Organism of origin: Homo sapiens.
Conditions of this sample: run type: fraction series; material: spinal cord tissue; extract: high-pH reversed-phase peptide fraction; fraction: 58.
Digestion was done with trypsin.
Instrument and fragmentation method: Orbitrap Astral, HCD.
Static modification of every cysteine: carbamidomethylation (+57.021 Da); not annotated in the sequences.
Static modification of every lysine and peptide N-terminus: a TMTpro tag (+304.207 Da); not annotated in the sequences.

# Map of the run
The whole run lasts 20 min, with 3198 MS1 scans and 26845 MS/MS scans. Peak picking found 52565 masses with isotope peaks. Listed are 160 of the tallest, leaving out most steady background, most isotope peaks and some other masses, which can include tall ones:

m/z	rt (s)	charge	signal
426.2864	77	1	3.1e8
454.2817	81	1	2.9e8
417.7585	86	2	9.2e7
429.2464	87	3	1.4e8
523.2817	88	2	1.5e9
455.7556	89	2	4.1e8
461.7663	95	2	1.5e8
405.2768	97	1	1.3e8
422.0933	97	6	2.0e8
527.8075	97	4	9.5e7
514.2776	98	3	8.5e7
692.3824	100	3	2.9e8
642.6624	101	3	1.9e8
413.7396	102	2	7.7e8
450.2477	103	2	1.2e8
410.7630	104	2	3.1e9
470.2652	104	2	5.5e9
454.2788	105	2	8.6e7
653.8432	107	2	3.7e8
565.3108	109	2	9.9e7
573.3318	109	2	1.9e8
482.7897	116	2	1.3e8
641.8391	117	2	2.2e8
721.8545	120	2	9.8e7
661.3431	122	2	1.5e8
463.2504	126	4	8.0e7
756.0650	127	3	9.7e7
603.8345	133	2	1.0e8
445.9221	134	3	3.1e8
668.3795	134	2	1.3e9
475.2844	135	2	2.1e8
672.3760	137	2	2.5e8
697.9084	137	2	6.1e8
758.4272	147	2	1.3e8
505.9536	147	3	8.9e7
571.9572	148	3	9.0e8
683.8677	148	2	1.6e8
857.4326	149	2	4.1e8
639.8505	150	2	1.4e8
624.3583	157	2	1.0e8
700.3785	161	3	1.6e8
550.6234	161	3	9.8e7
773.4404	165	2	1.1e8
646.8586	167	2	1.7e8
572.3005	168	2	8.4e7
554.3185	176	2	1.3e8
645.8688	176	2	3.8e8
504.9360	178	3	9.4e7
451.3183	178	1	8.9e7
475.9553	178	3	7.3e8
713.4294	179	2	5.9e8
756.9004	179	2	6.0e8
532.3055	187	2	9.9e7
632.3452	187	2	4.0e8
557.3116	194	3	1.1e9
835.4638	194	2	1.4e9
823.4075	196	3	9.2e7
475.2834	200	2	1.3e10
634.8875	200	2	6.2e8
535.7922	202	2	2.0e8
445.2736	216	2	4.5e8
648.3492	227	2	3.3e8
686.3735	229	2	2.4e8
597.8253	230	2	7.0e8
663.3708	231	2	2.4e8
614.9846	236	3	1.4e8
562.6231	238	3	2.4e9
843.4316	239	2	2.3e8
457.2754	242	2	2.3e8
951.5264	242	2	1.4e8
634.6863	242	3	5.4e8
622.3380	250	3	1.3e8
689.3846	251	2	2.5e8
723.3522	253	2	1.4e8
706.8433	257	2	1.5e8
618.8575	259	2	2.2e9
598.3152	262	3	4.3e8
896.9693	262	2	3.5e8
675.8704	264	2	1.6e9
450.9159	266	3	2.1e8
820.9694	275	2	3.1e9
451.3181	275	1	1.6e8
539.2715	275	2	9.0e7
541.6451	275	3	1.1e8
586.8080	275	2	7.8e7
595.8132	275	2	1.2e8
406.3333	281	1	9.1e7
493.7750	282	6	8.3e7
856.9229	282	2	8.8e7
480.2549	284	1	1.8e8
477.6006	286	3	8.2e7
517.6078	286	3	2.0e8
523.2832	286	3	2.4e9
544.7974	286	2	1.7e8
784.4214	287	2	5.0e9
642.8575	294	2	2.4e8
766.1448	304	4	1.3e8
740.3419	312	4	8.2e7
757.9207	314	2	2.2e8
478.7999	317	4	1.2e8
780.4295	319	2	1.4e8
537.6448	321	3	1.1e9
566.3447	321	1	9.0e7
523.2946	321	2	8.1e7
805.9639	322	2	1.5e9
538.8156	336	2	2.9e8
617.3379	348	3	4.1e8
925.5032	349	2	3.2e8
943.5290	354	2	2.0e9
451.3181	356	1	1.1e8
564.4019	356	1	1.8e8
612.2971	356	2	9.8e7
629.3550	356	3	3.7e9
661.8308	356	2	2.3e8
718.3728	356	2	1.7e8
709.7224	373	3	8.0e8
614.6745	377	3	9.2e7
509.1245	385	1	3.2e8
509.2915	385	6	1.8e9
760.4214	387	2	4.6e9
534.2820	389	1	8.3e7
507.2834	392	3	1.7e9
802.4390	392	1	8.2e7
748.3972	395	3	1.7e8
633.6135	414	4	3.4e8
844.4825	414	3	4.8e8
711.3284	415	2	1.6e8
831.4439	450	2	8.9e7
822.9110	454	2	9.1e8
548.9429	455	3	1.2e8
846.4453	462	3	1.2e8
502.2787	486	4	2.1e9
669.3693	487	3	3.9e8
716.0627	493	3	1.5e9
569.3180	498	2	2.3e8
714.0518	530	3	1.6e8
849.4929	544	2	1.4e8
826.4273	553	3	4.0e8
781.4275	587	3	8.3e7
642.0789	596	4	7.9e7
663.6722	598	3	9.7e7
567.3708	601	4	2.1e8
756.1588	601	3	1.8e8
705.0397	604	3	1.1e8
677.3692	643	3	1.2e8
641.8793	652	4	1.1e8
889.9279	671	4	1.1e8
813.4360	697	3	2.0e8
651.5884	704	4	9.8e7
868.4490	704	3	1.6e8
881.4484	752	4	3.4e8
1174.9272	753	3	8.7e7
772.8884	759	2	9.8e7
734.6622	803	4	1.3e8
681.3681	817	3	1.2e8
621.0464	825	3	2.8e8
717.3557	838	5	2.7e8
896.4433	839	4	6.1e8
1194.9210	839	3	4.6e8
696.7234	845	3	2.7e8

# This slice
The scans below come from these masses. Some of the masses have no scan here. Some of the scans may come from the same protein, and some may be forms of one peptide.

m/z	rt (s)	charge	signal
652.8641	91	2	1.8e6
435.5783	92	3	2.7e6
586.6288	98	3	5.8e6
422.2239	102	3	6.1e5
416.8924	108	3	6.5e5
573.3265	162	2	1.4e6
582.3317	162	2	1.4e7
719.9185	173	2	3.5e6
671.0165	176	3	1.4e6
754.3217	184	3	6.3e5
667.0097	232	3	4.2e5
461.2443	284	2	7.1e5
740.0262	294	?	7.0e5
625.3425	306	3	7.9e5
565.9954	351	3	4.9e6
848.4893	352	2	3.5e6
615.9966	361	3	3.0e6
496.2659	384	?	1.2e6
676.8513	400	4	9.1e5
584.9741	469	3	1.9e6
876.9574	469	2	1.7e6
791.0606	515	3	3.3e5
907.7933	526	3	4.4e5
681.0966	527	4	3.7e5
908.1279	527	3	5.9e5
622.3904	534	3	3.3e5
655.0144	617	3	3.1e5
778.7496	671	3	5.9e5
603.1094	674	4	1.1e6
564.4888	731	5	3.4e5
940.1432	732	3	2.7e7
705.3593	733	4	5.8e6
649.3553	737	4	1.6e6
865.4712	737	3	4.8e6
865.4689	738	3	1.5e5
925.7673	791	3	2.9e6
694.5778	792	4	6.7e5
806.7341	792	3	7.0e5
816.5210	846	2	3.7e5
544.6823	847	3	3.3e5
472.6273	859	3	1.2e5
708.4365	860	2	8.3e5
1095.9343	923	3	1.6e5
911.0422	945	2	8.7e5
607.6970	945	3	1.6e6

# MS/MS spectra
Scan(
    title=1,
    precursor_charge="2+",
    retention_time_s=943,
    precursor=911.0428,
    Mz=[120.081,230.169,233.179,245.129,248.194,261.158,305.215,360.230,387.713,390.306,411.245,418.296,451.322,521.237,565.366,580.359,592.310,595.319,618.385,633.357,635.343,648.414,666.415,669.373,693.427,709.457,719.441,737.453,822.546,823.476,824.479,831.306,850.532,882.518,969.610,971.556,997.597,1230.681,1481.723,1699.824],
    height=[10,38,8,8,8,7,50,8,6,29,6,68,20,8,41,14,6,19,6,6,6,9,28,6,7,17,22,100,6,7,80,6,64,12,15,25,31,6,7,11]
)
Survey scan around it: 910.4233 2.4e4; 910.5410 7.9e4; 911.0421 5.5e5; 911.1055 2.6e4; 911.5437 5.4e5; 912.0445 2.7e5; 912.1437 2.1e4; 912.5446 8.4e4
Suggested sequence: LFTALFPFEK (high, 99%)
Peak identities:
imm. F	120.081
int FP	245.129
int LF	261.158
whole tag	305.215
a1	390.306
b1	418.296
y1	451.322
int FPFE	521.237
b2	565.366
y2	580.359
b3-18	648.414
b3	666.415
a4	709.457
b4-18	719.441
b4	737.453
y4	824.479
b5	850.532
a6	969.610
y5	971.556
b6	997.597

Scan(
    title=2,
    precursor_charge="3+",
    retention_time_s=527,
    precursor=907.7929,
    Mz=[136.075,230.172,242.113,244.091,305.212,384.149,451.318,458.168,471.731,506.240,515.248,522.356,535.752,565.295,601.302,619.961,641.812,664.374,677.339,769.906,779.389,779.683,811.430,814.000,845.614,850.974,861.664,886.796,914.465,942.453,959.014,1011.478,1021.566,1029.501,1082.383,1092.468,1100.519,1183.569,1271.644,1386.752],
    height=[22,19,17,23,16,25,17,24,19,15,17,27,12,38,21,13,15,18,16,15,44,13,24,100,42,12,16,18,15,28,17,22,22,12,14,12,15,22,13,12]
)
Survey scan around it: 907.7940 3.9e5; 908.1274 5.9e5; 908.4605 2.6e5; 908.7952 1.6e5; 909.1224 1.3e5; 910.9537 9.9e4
Suggested sequence: MEVDYSATVDQ[Deamidated]RLPECAK (fairly high, 85%)
Peak identities:
imm. Y	136.075
whole tag	305.212
y1	451.318
int PECA	458.168
y2	522.356
b2	565.295
y3-18	664.374
b4	779.389
y4	811.430
b5	942.453
b6-18	1011.478
y6	1021.566
b7	1100.519
b8-18	1183.569

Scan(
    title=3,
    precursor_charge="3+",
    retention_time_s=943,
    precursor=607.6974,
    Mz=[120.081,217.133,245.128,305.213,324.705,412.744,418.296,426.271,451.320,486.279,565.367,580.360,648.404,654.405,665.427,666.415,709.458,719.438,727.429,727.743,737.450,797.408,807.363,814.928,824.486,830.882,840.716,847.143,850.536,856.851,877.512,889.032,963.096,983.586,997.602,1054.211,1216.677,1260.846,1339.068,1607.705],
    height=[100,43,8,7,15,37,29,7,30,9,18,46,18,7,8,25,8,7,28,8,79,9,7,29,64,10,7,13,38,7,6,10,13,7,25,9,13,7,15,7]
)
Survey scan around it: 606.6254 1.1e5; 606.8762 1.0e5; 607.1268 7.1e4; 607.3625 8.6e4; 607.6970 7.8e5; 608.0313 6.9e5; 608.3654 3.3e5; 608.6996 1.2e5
Same neutral mass as scan 1, in a different charge state and at about the same time. Shared peaks include that scan's b2, b3, b4, b5, b6, y1, y2 and y4.
Suggested sequence: LFTALFPFEK (high, 99%)
Peak identities:
imm. F	120.081
int FP-28	217.133
int FP	245.128
whole tag	305.213
y4(2+)	412.744
b1	418.296
y1	451.320
y5(2+)	486.279
b2	565.367
y2	580.360
b3-18	648.404
b3	666.415
a4	709.458
b4-18	719.438
y3	727.429
b4	737.450
y4	824.486
b5	850.536
b6	997.602

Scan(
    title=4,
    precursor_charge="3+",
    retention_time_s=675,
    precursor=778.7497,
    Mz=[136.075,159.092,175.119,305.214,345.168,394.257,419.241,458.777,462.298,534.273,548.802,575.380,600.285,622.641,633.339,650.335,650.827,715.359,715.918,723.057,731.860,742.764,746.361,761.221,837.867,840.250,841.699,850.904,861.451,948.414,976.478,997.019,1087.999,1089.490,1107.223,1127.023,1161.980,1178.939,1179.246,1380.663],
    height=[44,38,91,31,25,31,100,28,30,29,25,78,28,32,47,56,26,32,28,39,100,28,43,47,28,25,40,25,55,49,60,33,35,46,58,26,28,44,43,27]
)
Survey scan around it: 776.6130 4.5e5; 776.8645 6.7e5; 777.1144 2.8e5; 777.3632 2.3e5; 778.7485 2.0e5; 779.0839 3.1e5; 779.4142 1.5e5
Suggested sequence: R[Deamidated]LQQTQAQVDEVVDIMR (fairly high, 90%)
Peak identities:
y1	175.119
whole tag	305.214
y3	419.241
b1	462.298
y4	534.273
b2	575.380
y5	633.339
y7	861.451
y8	976.478

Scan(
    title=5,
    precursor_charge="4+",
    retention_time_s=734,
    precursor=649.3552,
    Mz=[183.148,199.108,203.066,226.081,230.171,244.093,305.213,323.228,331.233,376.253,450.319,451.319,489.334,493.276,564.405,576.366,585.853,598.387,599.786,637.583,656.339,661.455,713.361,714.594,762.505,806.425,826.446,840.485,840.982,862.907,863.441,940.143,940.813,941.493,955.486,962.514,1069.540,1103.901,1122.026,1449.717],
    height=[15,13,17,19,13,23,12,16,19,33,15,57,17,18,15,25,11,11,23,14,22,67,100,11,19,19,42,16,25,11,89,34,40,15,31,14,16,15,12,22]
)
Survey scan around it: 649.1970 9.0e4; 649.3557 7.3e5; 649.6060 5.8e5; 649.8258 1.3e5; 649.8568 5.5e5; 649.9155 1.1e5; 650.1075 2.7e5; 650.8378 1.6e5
Suggested sequence: ALSDDGVSDLEDPTLTPLK (high, 99%)
Peak identities:
whole tag	305.213
y3(2+)	331.233
b1	376.253
y1	451.319
b2	489.334
y2	564.405
b3	576.366
y8-18(2+)	585.853
y3	661.455
y4	762.505
b5	806.425
b6	863.441
b7	962.514

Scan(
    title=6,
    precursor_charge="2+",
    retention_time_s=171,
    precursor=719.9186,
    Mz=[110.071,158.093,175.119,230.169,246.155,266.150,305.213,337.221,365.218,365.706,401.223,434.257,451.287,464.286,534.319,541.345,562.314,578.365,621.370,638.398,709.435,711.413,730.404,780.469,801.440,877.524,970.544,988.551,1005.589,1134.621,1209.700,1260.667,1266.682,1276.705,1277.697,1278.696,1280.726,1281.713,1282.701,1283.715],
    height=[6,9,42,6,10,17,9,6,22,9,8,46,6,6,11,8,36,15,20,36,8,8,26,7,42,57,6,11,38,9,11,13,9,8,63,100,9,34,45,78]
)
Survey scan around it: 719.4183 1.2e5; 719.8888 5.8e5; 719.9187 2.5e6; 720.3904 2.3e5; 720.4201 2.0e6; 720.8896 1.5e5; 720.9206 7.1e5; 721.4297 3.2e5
Suggested sequence: Q[Deamidated]QPAAPPAVVR (high, 99%)
Peak identities:
y1-17	158.093
y1	175.119
int APP	266.150
whole tag	305.213
int PPAV	365.218
b1	434.257
int PPAVV	464.286
a2	534.319
y5	541.345
b2	562.314
y6-17	621.370
y6	638.398
y7	709.435
precursor-17(2+)	711.413
b4	730.404
y8	780.469
b5	801.440
y9	877.524
y10-17	988.551
y10	1005.589

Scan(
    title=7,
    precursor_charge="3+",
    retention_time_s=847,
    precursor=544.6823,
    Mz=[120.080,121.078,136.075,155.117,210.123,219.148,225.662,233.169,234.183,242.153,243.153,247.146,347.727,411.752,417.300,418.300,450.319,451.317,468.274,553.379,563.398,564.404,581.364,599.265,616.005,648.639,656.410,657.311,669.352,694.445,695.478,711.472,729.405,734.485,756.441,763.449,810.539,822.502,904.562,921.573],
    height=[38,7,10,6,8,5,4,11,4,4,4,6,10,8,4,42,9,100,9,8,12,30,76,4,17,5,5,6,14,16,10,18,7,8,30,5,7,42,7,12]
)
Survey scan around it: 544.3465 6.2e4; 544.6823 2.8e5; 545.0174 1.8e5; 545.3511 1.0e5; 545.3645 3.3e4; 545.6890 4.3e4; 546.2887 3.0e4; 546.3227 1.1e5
Suggested sequence: LYIQVFLK (high, 99%)
Peak identities:
imm. F	120.080
imm. Y	136.075
y3-17(2+)	347.727
b1	418.300
y1	451.317
y2	564.404
b2	581.364
b3	694.445
y3	711.472
y4	810.539
b4	822.502
b5	921.573

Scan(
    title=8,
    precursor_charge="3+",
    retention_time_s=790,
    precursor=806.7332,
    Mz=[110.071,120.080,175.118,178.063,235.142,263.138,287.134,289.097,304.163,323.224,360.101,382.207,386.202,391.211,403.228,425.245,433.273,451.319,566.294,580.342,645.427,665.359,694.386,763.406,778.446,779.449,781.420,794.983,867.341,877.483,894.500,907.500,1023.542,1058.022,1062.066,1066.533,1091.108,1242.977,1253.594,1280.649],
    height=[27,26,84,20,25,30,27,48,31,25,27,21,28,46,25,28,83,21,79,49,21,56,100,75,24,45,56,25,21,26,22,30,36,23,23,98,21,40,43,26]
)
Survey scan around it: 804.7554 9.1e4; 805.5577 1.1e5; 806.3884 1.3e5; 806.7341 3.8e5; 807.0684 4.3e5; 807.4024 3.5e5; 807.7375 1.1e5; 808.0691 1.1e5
Suggested sequence: QFNSIEDDVCQLVYVER (high, 99%)
Peak identities:
imm. F	120.080
y1	175.118
int VY-28	235.142
int VY	263.138
y2-17	287.134
int CQ	289.097
y2	304.163
int EDD	360.101
y3-17	386.202
y3	403.228
b1	433.273
y4	566.294
b2	580.342
y5	665.359
b3	694.386
b4-18	763.406
y6	778.446
b4	781.420
b5-17	877.483
b5	894.500
b6	1023.542
y8	1066.533
b8	1253.594
y10	1280.649

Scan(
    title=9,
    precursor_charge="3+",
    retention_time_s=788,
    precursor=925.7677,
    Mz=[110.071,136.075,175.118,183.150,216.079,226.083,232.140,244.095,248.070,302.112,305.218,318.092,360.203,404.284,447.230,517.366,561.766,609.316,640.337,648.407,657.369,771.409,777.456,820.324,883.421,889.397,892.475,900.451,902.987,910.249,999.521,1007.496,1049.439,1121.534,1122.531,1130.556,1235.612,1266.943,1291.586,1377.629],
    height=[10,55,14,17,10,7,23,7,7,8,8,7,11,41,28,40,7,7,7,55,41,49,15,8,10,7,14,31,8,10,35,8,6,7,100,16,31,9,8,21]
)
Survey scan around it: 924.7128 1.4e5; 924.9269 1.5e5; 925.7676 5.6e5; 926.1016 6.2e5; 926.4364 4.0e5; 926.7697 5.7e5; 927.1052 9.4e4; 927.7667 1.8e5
Suggested sequence: VLMEDDDLYSCMVENPISQGR (high, 99%)
Peak identities:
imm. Y	136.075
y1	175.118
y2	232.140
int SC	248.070
y3	360.203
b1	404.284
y4	447.230
b2	517.366
y6-17	640.337
b3	648.407
y6	657.369
y7	771.409
b4	777.456
y8-17	883.421
b5	892.475
y8	900.451
y9	999.521
b6	1007.496
b7	1122.531
y10	1130.556
b8	1235.612
y12	1377.629

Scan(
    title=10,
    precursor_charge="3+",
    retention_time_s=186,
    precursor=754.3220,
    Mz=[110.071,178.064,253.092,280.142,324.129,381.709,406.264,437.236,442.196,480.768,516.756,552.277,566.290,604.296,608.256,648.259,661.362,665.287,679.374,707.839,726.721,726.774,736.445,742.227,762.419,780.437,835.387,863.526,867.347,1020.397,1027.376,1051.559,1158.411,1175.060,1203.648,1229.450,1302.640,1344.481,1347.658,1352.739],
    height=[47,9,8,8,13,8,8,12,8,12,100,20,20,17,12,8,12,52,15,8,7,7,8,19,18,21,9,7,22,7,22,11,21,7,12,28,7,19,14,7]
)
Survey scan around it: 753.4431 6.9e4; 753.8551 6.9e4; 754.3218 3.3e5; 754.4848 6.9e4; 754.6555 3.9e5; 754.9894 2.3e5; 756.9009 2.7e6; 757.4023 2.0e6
Suggested sequence: CTLTHDAMCSDGLCCR (high, 99%)
Peak identities:
imm. H	110.071
int HD	253.092
int HDA	324.129
b6(2+)	516.756
b7(2+)	552.277
b2	566.290
y4	608.256
y5-17	648.259
b3-18	661.362
y5	665.287
b3	679.374
b4-18	762.419
b4	780.437
y7	867.347
y8	1027.376
y9	1158.411
y10	1229.450
y11	1344.481

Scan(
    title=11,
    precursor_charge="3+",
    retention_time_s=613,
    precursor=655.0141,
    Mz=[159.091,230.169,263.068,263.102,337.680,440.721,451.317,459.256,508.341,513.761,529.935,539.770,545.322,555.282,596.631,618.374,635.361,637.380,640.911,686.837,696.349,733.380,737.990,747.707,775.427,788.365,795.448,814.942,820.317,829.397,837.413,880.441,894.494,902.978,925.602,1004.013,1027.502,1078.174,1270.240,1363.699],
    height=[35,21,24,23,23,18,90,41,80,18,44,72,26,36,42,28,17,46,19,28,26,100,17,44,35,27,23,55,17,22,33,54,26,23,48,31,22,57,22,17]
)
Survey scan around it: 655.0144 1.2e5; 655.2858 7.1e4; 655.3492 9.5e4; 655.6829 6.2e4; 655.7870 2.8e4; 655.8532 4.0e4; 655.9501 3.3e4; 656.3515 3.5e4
Suggested sequence: ALEDM[Oxidation]FDALEGK (high, 99%)
Peak identities:
y1	451.317
y2	508.341
y11(3+)	529.935
b3	618.374
y3	637.380
b5	880.441
b6	1027.502

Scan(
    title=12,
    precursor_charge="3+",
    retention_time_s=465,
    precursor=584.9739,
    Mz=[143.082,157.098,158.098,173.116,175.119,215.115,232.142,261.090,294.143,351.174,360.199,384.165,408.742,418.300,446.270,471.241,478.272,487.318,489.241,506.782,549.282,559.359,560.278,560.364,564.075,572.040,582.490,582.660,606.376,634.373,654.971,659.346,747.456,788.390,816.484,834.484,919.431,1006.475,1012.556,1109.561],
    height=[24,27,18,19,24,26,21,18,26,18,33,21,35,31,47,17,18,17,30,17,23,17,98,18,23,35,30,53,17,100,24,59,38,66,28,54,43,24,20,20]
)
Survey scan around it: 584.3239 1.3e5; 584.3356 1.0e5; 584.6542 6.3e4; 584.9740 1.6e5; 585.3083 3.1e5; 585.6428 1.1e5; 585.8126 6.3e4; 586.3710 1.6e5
Suggested sequence: ISEISMEVAEQGR (high, 99%)
Peak identities:
y1	175.119
y2-17	215.115
y2	232.142
int ME	261.090
y3	360.199
b1	418.300
b2-18	487.318
y4	489.241
y5	560.278
a3	606.376
b3	634.373
y6	659.346
b4	747.456
y7	788.390
b5-18	816.484
b5	834.484
y8	919.431

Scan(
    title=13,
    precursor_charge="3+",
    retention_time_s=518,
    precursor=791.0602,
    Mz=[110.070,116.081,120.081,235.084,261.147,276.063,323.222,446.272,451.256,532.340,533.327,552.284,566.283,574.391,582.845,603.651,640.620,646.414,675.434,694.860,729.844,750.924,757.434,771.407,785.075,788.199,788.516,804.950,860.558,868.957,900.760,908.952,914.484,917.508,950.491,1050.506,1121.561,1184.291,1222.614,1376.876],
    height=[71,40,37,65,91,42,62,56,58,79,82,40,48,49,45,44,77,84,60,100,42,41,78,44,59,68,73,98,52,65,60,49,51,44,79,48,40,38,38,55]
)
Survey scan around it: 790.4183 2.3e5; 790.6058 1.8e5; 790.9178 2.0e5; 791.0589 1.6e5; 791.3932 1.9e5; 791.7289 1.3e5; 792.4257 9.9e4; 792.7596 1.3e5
Suggested sequence: NLSNDDSVTDSQMLTAISR (fairly high, 90%)
Peak identities:
y4	446.272
b2	532.340
y10-18(2+)	552.284
b7	1050.506
y10	1121.561
y11	1222.614

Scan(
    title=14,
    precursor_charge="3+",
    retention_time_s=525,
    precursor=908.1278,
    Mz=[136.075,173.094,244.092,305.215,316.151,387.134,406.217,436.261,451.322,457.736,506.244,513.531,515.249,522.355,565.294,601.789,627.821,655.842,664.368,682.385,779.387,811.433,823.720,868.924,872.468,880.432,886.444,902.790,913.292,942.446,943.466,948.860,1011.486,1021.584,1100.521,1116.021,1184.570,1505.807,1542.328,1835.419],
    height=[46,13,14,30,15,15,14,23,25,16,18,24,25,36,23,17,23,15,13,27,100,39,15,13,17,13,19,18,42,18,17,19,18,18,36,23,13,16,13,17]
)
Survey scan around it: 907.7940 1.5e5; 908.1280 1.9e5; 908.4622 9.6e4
Suggested sequence: MEVDYSATVDQ[Deamidated]RLPECAK with an M+1 precursor (fairly high, 85%)
Peak identities:
imm. Y	136.075
int AT	173.094
whole tag	305.215
int TVD	316.151
int PEC	387.134
y4(2+)	406.217
b1	436.261
y1	451.322
y2	522.355
b2	565.294
b3	664.368
y3	682.385
b4	779.387
y4	811.433
b5	942.446
b6-18	1011.486
y6	1021.584
b7	1100.521

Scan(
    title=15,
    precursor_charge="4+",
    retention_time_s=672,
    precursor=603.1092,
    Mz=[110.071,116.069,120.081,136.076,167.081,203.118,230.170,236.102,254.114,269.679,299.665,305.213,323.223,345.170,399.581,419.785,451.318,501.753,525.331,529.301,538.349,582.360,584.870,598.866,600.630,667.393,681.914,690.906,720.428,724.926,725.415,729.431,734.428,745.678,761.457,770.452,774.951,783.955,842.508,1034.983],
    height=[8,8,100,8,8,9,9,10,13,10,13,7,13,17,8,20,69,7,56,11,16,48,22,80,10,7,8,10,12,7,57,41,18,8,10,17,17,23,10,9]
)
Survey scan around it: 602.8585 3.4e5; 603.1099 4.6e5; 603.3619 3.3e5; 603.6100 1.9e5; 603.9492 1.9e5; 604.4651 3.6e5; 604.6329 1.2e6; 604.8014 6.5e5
Suggested sequence: KTPNFPSSVLFMK with an M+1 precursor (high, 99%)
Peak identities:
imm. F	120.081
whole tag	305.213
b2(2+)	419.785
y1	451.318
b4(2+)	525.331
y2	582.360
b5(2+)	598.866
b7-18(2+)	681.914
b7(2+)	690.906
b8-18(2+)	725.415
y3	729.431
b8(2+)	734.428
b9-18(2+)	774.951
b9(2+)	783.955
y4	842.508

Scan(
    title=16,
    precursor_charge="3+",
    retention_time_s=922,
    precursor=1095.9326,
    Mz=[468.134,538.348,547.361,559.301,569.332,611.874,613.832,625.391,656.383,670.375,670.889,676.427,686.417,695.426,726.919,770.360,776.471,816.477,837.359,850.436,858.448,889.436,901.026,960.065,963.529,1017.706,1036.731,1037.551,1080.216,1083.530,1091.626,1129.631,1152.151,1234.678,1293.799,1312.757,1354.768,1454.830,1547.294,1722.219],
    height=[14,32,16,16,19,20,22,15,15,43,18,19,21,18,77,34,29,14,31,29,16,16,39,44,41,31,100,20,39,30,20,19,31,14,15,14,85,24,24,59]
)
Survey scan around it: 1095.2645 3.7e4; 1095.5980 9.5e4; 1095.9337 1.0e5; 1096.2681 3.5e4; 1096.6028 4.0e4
Suggested sequence: FNRPFLM[Oxidation]IIVPTDTQNIFFMSK with an M+2 precursor (medium, 70%) or FNRP[Oxidation]FLMIIVPTDTQNIFFMSK with an M+2 precursor (very low, 10%)
The doubt is over which residue is modified.
Peak identities (best match):
y2	538.348
b7(2+)	613.832
b8(2+)	670.375
b9(2+)	726.919
b10(2+)	776.471
y4	816.477
y12-17(2+)	858.448
y5	963.529
b17-18(2+)	1152.151
b18(2+)	1234.678

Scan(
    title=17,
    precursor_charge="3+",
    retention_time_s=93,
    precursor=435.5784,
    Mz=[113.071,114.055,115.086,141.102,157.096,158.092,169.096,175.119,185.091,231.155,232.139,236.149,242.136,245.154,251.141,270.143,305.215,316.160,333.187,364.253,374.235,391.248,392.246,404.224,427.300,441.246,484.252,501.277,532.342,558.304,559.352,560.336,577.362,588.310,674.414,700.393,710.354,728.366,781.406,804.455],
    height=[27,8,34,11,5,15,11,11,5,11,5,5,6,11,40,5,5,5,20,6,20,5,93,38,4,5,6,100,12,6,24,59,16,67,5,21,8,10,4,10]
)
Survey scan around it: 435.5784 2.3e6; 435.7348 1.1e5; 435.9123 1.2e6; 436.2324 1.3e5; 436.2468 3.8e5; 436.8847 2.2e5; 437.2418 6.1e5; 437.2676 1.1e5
Suggested sequence: SPAR[Deamidated]SPATGR (fairly high, 90%)
Peak identities:
int PA-28	141.102
int SP-28	157.096
y1-17	158.092
int PA	169.096
y1	175.119
int SP	185.091
y2	232.139
y5-18(2+)	242.136
y5(2+)	251.141
int PAT	270.143
whole tag	305.215
y3-17	316.160
y3	333.187
a1	364.253
b1	392.246
y4	404.224
y5-17	484.252
y5	501.277
a3	532.342
b3	560.336
y6	588.310
b4-17	700.393
y7-17	728.366
b5	804.455

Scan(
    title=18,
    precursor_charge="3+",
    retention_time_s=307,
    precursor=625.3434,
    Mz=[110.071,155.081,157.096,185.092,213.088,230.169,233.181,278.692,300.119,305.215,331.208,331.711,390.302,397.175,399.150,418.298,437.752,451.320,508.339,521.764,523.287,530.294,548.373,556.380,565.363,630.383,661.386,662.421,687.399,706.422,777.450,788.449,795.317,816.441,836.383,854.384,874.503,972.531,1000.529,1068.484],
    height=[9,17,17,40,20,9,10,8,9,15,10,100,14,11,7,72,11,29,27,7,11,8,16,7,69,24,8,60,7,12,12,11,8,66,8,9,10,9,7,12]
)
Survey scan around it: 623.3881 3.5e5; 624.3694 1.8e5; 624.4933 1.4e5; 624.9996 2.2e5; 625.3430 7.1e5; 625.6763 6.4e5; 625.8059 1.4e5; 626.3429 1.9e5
Suggested sequence: LPN[Deamidated]GEPSPDPGGK (high, 98%)
Peak identities:
int PG	155.081
int PS-28	157.096
int PS	185.092
int PN[Deamidated]	213.088
int SPD	300.119
whole tag	305.215
y4(2+)	331.711
a1	390.302
int PSPD	397.175
int PN[Deamidated]GE	399.150
b1	418.298
y6(2+)	437.752
y1	451.320
y2	508.339
y3	565.363
b3	630.383
y4	662.421
b4	687.399
y5	777.450
a5	788.449
b5	816.441
y6	874.503
a7	972.531
b7	1000.529

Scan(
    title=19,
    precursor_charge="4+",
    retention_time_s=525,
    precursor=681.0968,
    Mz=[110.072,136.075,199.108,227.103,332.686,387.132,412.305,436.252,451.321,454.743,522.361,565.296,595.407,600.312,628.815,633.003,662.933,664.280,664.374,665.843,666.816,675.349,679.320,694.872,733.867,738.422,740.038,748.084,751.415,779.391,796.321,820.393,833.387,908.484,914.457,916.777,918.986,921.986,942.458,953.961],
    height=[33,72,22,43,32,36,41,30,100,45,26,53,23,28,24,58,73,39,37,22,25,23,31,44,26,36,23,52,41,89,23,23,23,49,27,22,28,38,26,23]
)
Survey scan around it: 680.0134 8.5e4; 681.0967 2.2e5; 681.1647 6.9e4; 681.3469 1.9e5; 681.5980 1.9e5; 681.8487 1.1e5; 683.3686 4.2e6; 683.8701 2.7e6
Same neutral mass as scan 2, at another charge and at about the same time. Recurring here: scan 2's b2, b4, b5, y1 and y2.
Suggested sequence: MEVDYSATVDQ[Deamidated]RLPECAK (medium, 75%)
Peak identities:
imm. Y	136.075
int PEC	387.132
b1	436.252
y1	451.321
y5(2+)	454.743
y2	522.361
b2	565.296
b3	664.374
b4	779.391
y5	908.484
a5	914.457
b5	942.458

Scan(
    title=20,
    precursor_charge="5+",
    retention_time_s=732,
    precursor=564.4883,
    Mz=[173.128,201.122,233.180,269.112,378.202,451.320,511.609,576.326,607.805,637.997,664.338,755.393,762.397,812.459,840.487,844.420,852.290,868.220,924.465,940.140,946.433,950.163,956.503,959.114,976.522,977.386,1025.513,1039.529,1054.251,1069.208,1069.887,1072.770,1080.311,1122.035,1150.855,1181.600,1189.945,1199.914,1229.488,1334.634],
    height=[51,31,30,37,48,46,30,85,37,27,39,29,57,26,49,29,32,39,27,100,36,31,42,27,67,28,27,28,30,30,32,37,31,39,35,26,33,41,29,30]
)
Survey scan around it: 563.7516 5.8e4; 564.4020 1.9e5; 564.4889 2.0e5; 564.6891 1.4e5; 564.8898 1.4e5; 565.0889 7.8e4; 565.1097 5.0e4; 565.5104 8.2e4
Suggested sequence: DGVADVSIEDSVISLSGDHCIIGR (low, 60%)
Peak identities:
y6(2+)	378.202
b3	576.326
y11(2+)	607.805
y12(2+)	664.338
y6	755.393
b5	762.397
precursor(3+)	940.140
y21(2+)	1122.035

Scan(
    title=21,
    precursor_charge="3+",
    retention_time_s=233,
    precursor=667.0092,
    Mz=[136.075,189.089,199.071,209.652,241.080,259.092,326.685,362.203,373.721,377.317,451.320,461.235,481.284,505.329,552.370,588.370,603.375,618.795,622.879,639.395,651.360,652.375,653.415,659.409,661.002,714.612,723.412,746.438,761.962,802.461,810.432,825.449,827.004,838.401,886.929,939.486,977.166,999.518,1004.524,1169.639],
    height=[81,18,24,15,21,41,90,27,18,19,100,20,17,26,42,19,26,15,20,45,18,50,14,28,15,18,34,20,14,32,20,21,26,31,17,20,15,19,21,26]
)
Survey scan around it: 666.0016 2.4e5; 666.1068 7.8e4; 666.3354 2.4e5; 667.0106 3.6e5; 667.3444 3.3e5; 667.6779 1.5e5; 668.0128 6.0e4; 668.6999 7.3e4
Suggested sequence: SLM[Oxidation]ASEEEYSTK (high, 99%)
Peak identities:
imm. Y	136.075
int ST	189.089
int EE-18	241.080
int EE	259.092
y1	451.320
b2	505.329
y2	552.370
b3-64	588.370
y3	639.395
b3	652.375
b4-64	659.409
precursor-18(3+)	661.002
b4	723.412
b5-64	746.438
y4	802.461
b5	810.432
b6	939.486
b7-64	1004.524

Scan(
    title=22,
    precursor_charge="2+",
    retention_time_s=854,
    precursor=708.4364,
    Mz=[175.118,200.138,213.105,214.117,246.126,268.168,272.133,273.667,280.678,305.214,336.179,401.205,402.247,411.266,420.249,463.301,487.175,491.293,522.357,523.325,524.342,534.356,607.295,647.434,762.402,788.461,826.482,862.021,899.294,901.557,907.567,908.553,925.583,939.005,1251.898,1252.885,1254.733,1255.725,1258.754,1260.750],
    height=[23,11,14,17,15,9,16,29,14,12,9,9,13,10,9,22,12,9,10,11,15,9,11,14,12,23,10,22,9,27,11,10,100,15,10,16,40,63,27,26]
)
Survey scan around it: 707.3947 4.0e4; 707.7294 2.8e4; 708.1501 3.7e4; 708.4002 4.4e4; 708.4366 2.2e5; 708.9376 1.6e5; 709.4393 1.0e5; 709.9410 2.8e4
Suggested sequence: WPLSLIINR (high, 98%)
Peak identities:
y1	175.118
y2-17	272.133
whole tag	305.214
y3	402.247
y8(2+)	463.301
b1	491.293
int PLSLI	524.342
b4	788.461
b5	901.557
y8-18	907.567
y8-17	908.553
y8	925.583

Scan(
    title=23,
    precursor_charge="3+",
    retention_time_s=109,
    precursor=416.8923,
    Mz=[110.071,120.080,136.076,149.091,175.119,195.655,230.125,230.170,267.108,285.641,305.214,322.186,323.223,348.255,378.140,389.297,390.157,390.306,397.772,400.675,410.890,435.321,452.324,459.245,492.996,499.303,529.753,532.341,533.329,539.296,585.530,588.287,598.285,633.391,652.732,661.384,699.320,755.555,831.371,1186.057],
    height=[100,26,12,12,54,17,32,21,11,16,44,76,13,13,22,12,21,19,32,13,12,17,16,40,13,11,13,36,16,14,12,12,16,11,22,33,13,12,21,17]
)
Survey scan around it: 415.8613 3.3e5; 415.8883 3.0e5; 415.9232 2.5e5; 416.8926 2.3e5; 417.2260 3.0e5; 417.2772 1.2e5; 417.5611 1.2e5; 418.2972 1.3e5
Suggested sequence: LNEEHFR (high, 99%)
Peak identities:
imm. H	110.071
imm. F	120.080
y1	175.119
y3(2+)	230.125
int EH	267.108
y4-18(2+)	285.641
whole tag	305.214
y2	322.186
a1	390.306
precursor-18(3+)	410.890
y3	459.245
b2	532.341
y4	588.287
a3	633.391
b3	661.384
y5-18	699.320
y6	831.371

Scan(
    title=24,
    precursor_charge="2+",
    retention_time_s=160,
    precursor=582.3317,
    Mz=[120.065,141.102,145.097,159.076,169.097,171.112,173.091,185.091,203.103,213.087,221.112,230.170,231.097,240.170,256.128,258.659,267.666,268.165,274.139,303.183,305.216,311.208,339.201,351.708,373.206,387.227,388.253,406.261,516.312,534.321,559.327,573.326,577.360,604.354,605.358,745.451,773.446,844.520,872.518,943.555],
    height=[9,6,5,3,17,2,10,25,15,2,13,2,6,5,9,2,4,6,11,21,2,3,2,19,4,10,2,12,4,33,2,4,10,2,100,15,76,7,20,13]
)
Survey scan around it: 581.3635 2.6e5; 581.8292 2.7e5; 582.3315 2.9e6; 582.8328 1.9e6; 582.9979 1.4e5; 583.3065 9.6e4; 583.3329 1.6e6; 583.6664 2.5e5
Suggested sequence: TQAPAVATT (high, 99%)
Peak identities:
y1	120.065
int AP-28	141.102
int AT-28	145.097
int AP	169.097
int AV	171.112
int AT	173.091
y2-18	203.103
y2	221.112
int PAV	268.165
y3-18	274.139
whole tag	305.216
int APAV	339.201
y4-18	373.206
b1	406.261
b2-18	516.312
b2	534.321
precursor-18(2+)	573.326
a3	577.360
b3	605.358
a5	745.451
b5	773.446
a6	844.520
b6	872.518
b7	943.555

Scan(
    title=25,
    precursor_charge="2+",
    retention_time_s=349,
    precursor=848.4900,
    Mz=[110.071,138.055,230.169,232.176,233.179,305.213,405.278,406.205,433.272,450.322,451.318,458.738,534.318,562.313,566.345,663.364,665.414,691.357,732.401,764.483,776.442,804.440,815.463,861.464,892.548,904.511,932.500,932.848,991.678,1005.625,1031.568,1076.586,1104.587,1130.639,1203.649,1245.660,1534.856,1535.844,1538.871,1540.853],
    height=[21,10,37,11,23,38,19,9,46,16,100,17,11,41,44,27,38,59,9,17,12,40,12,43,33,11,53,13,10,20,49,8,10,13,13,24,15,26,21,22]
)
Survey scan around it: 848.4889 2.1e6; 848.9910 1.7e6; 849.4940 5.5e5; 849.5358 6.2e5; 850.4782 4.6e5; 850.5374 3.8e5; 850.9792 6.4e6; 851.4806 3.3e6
Suggested sequence: QEELGAVVDK (high, 99%)
Peak identities:
whole tag	305.213
a1	405.278
b1	433.272
y1	451.318
a2	534.318
b2	562.313
y2	566.345
a3	663.364
y3	665.414
b3	691.357
y4	764.483
a4	776.442
b4	804.440
b5	861.464
y6	892.548
b6	932.500
y7	1005.625
b7	1031.568
b8	1130.639
b9	1245.660

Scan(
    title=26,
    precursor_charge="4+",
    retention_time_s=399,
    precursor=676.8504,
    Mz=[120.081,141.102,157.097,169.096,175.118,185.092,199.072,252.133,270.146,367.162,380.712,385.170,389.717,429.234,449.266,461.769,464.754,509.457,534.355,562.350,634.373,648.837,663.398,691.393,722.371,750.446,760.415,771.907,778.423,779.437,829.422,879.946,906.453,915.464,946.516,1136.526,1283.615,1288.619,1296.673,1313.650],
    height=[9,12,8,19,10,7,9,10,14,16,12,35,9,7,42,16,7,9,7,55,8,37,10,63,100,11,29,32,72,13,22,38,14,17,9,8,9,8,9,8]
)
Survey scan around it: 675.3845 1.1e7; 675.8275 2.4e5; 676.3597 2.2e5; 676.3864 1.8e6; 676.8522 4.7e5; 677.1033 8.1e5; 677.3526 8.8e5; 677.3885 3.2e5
Suggested sequence: GSLESPATDVFGSTEEGEKR (high, 99%)
Peak identities:
imm. F	120.081
int PA-28	141.102
int SP-28	157.097
int PA	169.096
y1	175.118
int SP	185.092
int PAT-18	252.133
int PAT	270.146
int ESPA	385.170
b2	449.266
y5(2+)	461.769
a3	534.355
b3	562.350
y9(2+)	648.837
a4	663.398
b4	691.393
y10(2+)	722.371
b5-18	760.415
y11(2+)	771.907
b5	778.423
y12(2+)	829.422
y13(2+)	879.946
y14-18(2+)	906.453
y14(2+)	915.464
b7	946.516
y9	1296.673

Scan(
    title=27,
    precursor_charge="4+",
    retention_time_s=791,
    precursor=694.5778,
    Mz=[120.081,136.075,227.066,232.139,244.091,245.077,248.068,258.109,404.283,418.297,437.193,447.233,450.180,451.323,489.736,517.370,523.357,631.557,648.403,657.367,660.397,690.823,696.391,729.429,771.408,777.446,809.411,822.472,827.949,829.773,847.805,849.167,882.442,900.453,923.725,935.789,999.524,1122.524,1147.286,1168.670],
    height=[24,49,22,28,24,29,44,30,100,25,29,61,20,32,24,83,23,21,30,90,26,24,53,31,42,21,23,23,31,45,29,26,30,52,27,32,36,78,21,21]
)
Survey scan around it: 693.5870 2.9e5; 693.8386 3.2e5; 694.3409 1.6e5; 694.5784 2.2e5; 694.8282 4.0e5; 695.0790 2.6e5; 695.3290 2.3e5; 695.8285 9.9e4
The same neutral mass as scan 9, at another charge and at about the same time. Recurring here: scan 9's b4, b7, y2, y4, y6, y7, y8 and y9.
Suggested sequence: VLMEDDDLYSCMVENPISQGR (high, 99%)
Peak identities:
imm. Y	136.075
int ED-18	227.066
y2	232.139
int EN	244.091
int ED	245.077
int SC	248.068
b1	404.283
y4	447.233
b2	517.370
b3	648.403
y6	657.367
y7	771.408
b4	777.446
y8-18	882.442
y8	900.453
y9	999.524
b7	1122.524

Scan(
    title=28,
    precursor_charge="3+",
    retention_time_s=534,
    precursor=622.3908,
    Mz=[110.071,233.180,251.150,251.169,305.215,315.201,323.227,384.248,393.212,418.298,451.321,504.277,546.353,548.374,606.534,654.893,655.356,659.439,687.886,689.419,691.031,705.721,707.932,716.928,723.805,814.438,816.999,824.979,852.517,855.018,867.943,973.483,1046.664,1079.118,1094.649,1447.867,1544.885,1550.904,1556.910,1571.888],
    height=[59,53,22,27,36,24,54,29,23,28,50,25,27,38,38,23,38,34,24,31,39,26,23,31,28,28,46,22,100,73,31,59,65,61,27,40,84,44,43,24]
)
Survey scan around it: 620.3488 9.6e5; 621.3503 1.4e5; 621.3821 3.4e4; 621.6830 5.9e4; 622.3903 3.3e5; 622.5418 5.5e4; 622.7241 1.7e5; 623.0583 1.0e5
Suggested sequence: LAGIINFQRPK (high, 99%)
Peak identities:
whole tag	305.215
b1	418.298
y1	451.321
b3	546.353
y2	548.374
b4	659.439
b10(2+)	707.932
y10	1447.867

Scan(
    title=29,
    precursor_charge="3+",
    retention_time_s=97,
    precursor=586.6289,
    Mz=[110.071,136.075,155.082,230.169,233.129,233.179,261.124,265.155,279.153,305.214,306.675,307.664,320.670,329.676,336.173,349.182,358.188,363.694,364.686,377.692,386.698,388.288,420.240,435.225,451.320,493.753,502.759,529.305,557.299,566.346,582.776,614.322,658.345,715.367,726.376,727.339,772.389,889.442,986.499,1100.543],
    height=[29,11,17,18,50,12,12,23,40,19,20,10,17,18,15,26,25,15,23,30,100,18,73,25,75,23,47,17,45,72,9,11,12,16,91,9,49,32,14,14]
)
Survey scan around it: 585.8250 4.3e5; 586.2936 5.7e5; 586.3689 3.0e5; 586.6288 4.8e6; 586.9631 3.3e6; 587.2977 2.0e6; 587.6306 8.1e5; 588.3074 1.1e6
Suggested sequence: DHTGGPYCDK (high, 99%)
Peak identities:
imm. H	110.071
imm. Y	136.075
int GP	155.082
int PY-28	233.129
int PY	261.124
b2(2+)	279.153
whole tag	305.214
b3-18(2+)	320.670
b3(2+)	329.676
b4-18(2+)	349.182
b4(2+)	358.188
y3(2+)	363.694
b5-18(2+)	377.692
b5(2+)	386.698
b1	420.240
b6(2+)	435.225
y1	451.320
y5(2+)	493.753
a2	529.305
b2	557.299
y2	566.346
b3	658.345
b4	715.367
y3	726.376
b5	772.389
y4	889.442
y5	986.499
y7	1100.543

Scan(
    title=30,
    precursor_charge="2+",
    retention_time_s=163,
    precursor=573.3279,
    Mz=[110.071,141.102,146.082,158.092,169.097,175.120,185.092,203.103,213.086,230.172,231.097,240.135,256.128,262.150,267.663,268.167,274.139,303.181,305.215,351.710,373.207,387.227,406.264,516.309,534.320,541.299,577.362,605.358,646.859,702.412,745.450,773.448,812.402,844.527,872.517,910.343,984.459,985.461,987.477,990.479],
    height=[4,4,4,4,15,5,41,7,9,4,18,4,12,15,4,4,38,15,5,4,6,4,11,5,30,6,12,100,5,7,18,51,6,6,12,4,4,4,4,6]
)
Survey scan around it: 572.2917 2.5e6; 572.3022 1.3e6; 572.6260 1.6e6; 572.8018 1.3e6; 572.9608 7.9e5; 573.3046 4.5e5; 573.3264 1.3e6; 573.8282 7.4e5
Suggested sequence: TQAPAVAT[Dehydrated]T (low, 45%) or TQAPAVATT[Dehydrated] (low, 45%)
The doubt is over which residue is modified.
Peak identities (best match):
int AP-28	141.102
int AP	169.097
y2-18	185.092
y2	203.103
int APA	240.135
y3-18	256.128
int PAV	268.167
y3	274.139
whole tag	305.215
y4	373.207
b1	406.264
b2-18	516.309
b2	534.320
y6	541.299
a3	577.362
b3	605.358
b4	702.412
a5	745.450
b5	773.448
a6	844.527
b6	872.517

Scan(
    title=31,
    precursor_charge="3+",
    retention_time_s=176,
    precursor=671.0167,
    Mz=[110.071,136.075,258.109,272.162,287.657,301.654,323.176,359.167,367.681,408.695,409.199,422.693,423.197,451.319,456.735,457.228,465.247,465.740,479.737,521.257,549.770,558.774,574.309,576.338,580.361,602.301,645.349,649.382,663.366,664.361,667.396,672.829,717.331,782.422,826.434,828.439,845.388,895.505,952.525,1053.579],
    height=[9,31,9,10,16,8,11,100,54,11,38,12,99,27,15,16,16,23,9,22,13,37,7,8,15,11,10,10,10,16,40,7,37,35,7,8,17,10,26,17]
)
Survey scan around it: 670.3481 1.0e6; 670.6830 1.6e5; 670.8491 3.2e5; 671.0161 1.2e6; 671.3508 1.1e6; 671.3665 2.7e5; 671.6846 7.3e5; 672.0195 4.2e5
Suggested sequence: CHDQLTGLDSEK (high, 99%)
Peak identities:
imm. H	110.071
int LTG	272.162
b2(2+)	301.654
b3(2+)	359.167
b4(2+)	423.197
y1	451.319
b1	465.247
b5(2+)	479.737
b6-18(2+)	521.257
b7-18(2+)	549.770
b7(2+)	558.774
a2	574.309
y2	580.361
b2	602.301
y3-18	649.382
y3	667.396
b9(2+)	672.829
b3	717.331
y4	782.422
b4	845.388
y5	895.505
y6	952.525
y7	1053.579

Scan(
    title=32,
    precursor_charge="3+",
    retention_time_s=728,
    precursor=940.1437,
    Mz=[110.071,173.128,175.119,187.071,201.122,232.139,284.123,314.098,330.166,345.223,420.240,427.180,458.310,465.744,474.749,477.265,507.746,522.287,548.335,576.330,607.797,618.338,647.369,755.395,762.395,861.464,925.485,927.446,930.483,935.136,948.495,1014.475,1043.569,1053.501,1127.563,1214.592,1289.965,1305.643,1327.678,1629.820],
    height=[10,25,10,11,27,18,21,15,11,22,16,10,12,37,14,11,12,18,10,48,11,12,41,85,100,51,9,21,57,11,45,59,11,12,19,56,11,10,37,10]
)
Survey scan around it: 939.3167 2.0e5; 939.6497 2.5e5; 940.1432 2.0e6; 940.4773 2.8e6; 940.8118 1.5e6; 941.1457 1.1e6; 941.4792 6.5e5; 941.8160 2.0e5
Suggested sequence: DGVADVSIEDSVISLSGDHCIIGR (high, 99%)
Peak identities:
imm. H	110.071
int SI-28	173.128
y1	175.119
int AD	187.071
int SI	201.122
y2	232.139
int SIE	330.166
y3	345.223
b1	420.240
y4	458.310
b2	477.265
y9(2+)	507.746
a3	548.335
b3	576.330
y11(2+)	607.797
y5	618.338
b4	647.369
y6	755.395
b5	762.395
b6	861.464
y8	927.446
b7-18	930.483
b7	948.495
y9	1014.475
b8-18	1043.569
y10	1127.563
y11	1214.592
b10	1305.643
y12	1327.678

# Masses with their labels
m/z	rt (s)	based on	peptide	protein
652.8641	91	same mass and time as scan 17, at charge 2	SPAR[Deamidated]SPATGR	HEPACAM
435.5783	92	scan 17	SPAR[Deamidated]SPATGR	HEPACAM
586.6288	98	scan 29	DHTGGPYCDK	LAMA2
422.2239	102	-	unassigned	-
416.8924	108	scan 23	LNEEHFR	MTR
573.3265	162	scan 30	TQAPAVAT[Dehydrated]T (site uncertain)	RPS2
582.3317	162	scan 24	TQAPAVATT	RPS2
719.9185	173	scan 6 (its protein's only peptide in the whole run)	Q[Deamidated]QPAAPPAVVR	MOBP (rests on one peptide)
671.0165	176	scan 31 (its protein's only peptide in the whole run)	CHDQLTGLDSEK	KIF1C (rests on one peptide)
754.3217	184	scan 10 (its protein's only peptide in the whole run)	CTLTHDAMCSDGLCCR	ADAM11 (rests on one peptide)
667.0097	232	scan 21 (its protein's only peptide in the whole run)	SLM[Oxidation]ASEEEYSTK	TPM2 (or a close relative) (rests on one peptide)
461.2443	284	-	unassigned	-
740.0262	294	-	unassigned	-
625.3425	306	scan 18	LPN[Deamidated]GEPSPDPGGK	TSC22D4
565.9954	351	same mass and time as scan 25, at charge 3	QEELGAVVDK	HIP1R
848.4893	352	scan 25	QEELGAVVDK	HIP1R
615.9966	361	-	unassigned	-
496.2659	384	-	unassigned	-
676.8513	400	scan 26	GSLESPATDVFGSTEEGEKR	PSMD12
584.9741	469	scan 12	ISEISMEVAEQGR	LAMA2
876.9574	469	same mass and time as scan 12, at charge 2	ISEISMEVAEQGR	LAMA2
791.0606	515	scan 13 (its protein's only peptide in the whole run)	NLSNDDSVTDSQMLTAISR	USP35 (rests on one peptide)
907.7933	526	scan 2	MEVDYSATVDQ[Deamidated]RLPECAK	PSMD12
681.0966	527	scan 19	MEVDYSATVDQ[Deamidated]RLPECAK (uncertain)	PSMD12, if the peptide is right
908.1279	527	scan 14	MEVDYSATVDQ[Deamidated]RLPECAK with an M+1 precursor	PSMD12
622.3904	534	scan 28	LAGIINFQRPK	PSMD12
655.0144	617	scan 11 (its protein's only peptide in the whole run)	ALEDM[Oxidation]FDALEGK	CPT2 (rests on one peptide)
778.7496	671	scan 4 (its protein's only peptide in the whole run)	R[Deamidated]LQQTQAQVDEVVDIMR	VAMP2 (rests on one peptide)
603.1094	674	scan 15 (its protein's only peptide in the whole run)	KTPNFPSSVLFMK with an M+1 precursor	MYOF (rests on one peptide)
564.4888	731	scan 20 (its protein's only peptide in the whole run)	DGVADVSIEDSVISLSGDHCIIGR (uncertain)	SOD1, if the peptide is right (rests on one peptide)
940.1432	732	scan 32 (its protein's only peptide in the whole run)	DGVADVSIEDSVISLSGDHCIIGR	SOD1 (rests on one peptide)
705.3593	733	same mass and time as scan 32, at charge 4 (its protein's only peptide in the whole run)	DGVADVSIEDSVISLSGDHCIIGR	SOD1 (rests on one peptide)
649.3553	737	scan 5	ALSDDGVSDLEDPTLTPLK	GSDME
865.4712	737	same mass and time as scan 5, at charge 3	ALSDDGVSDLEDPTLTPLK	GSDME
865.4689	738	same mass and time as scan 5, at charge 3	ALSDDGVSDLEDPTLTPLK	GSDME
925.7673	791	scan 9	VLMEDDDLYSCMVENPISQGR	HEPACAM
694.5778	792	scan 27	VLMEDDDLYSCMVENPISQGR	HEPACAM
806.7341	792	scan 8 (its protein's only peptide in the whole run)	QFNSIEDDVCQLVYVER	BRAP (rests on one peptide)
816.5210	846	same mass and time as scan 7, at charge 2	LYIQVFLK	EMC1
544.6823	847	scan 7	LYIQVFLK	EMC1
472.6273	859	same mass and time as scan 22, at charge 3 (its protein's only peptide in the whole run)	WPLSLIINR	TUBGCP2 (rests on one peptide)
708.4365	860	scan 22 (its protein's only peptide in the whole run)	WPLSLIINR	TUBGCP2 (rests on one peptide)
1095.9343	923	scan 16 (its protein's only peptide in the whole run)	FNRPFLM[Oxidation]IIVPTDTQNIFFMSK with an M+2 precursor (uncertain)	SERPINA3, if the peptide is right (rests on one peptide)
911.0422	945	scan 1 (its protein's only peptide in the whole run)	LFTALFPFEK	ITGAM (rests on one peptide)
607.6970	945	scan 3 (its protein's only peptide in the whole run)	LFTALFPFEK	ITGAM (rests on one peptide)

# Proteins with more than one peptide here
- Scans 2, 14, 26 and 28: 3 peptides of 26S proteasome non-ATPase regulatory subunit 12 (PSMD12, O00232). These scans cover residues 16-33, 331-350 and 409-419 of its 456 residues. Scan 19 may belong here too.
- Scans 9, 17 and 27: 2 peptides of Hepatic and glial cell adhesion molecule (HEPACAM, Q14CZ8). These scans cover residues 207-227 and 364-373 of its 416 residues.
- Scans 12 and 29: 2 peptides of Laminin subunit alpha-2 (LAMA2, P24043). These scans cover residues 778-787 and 1354-1366 of its 3122 residues.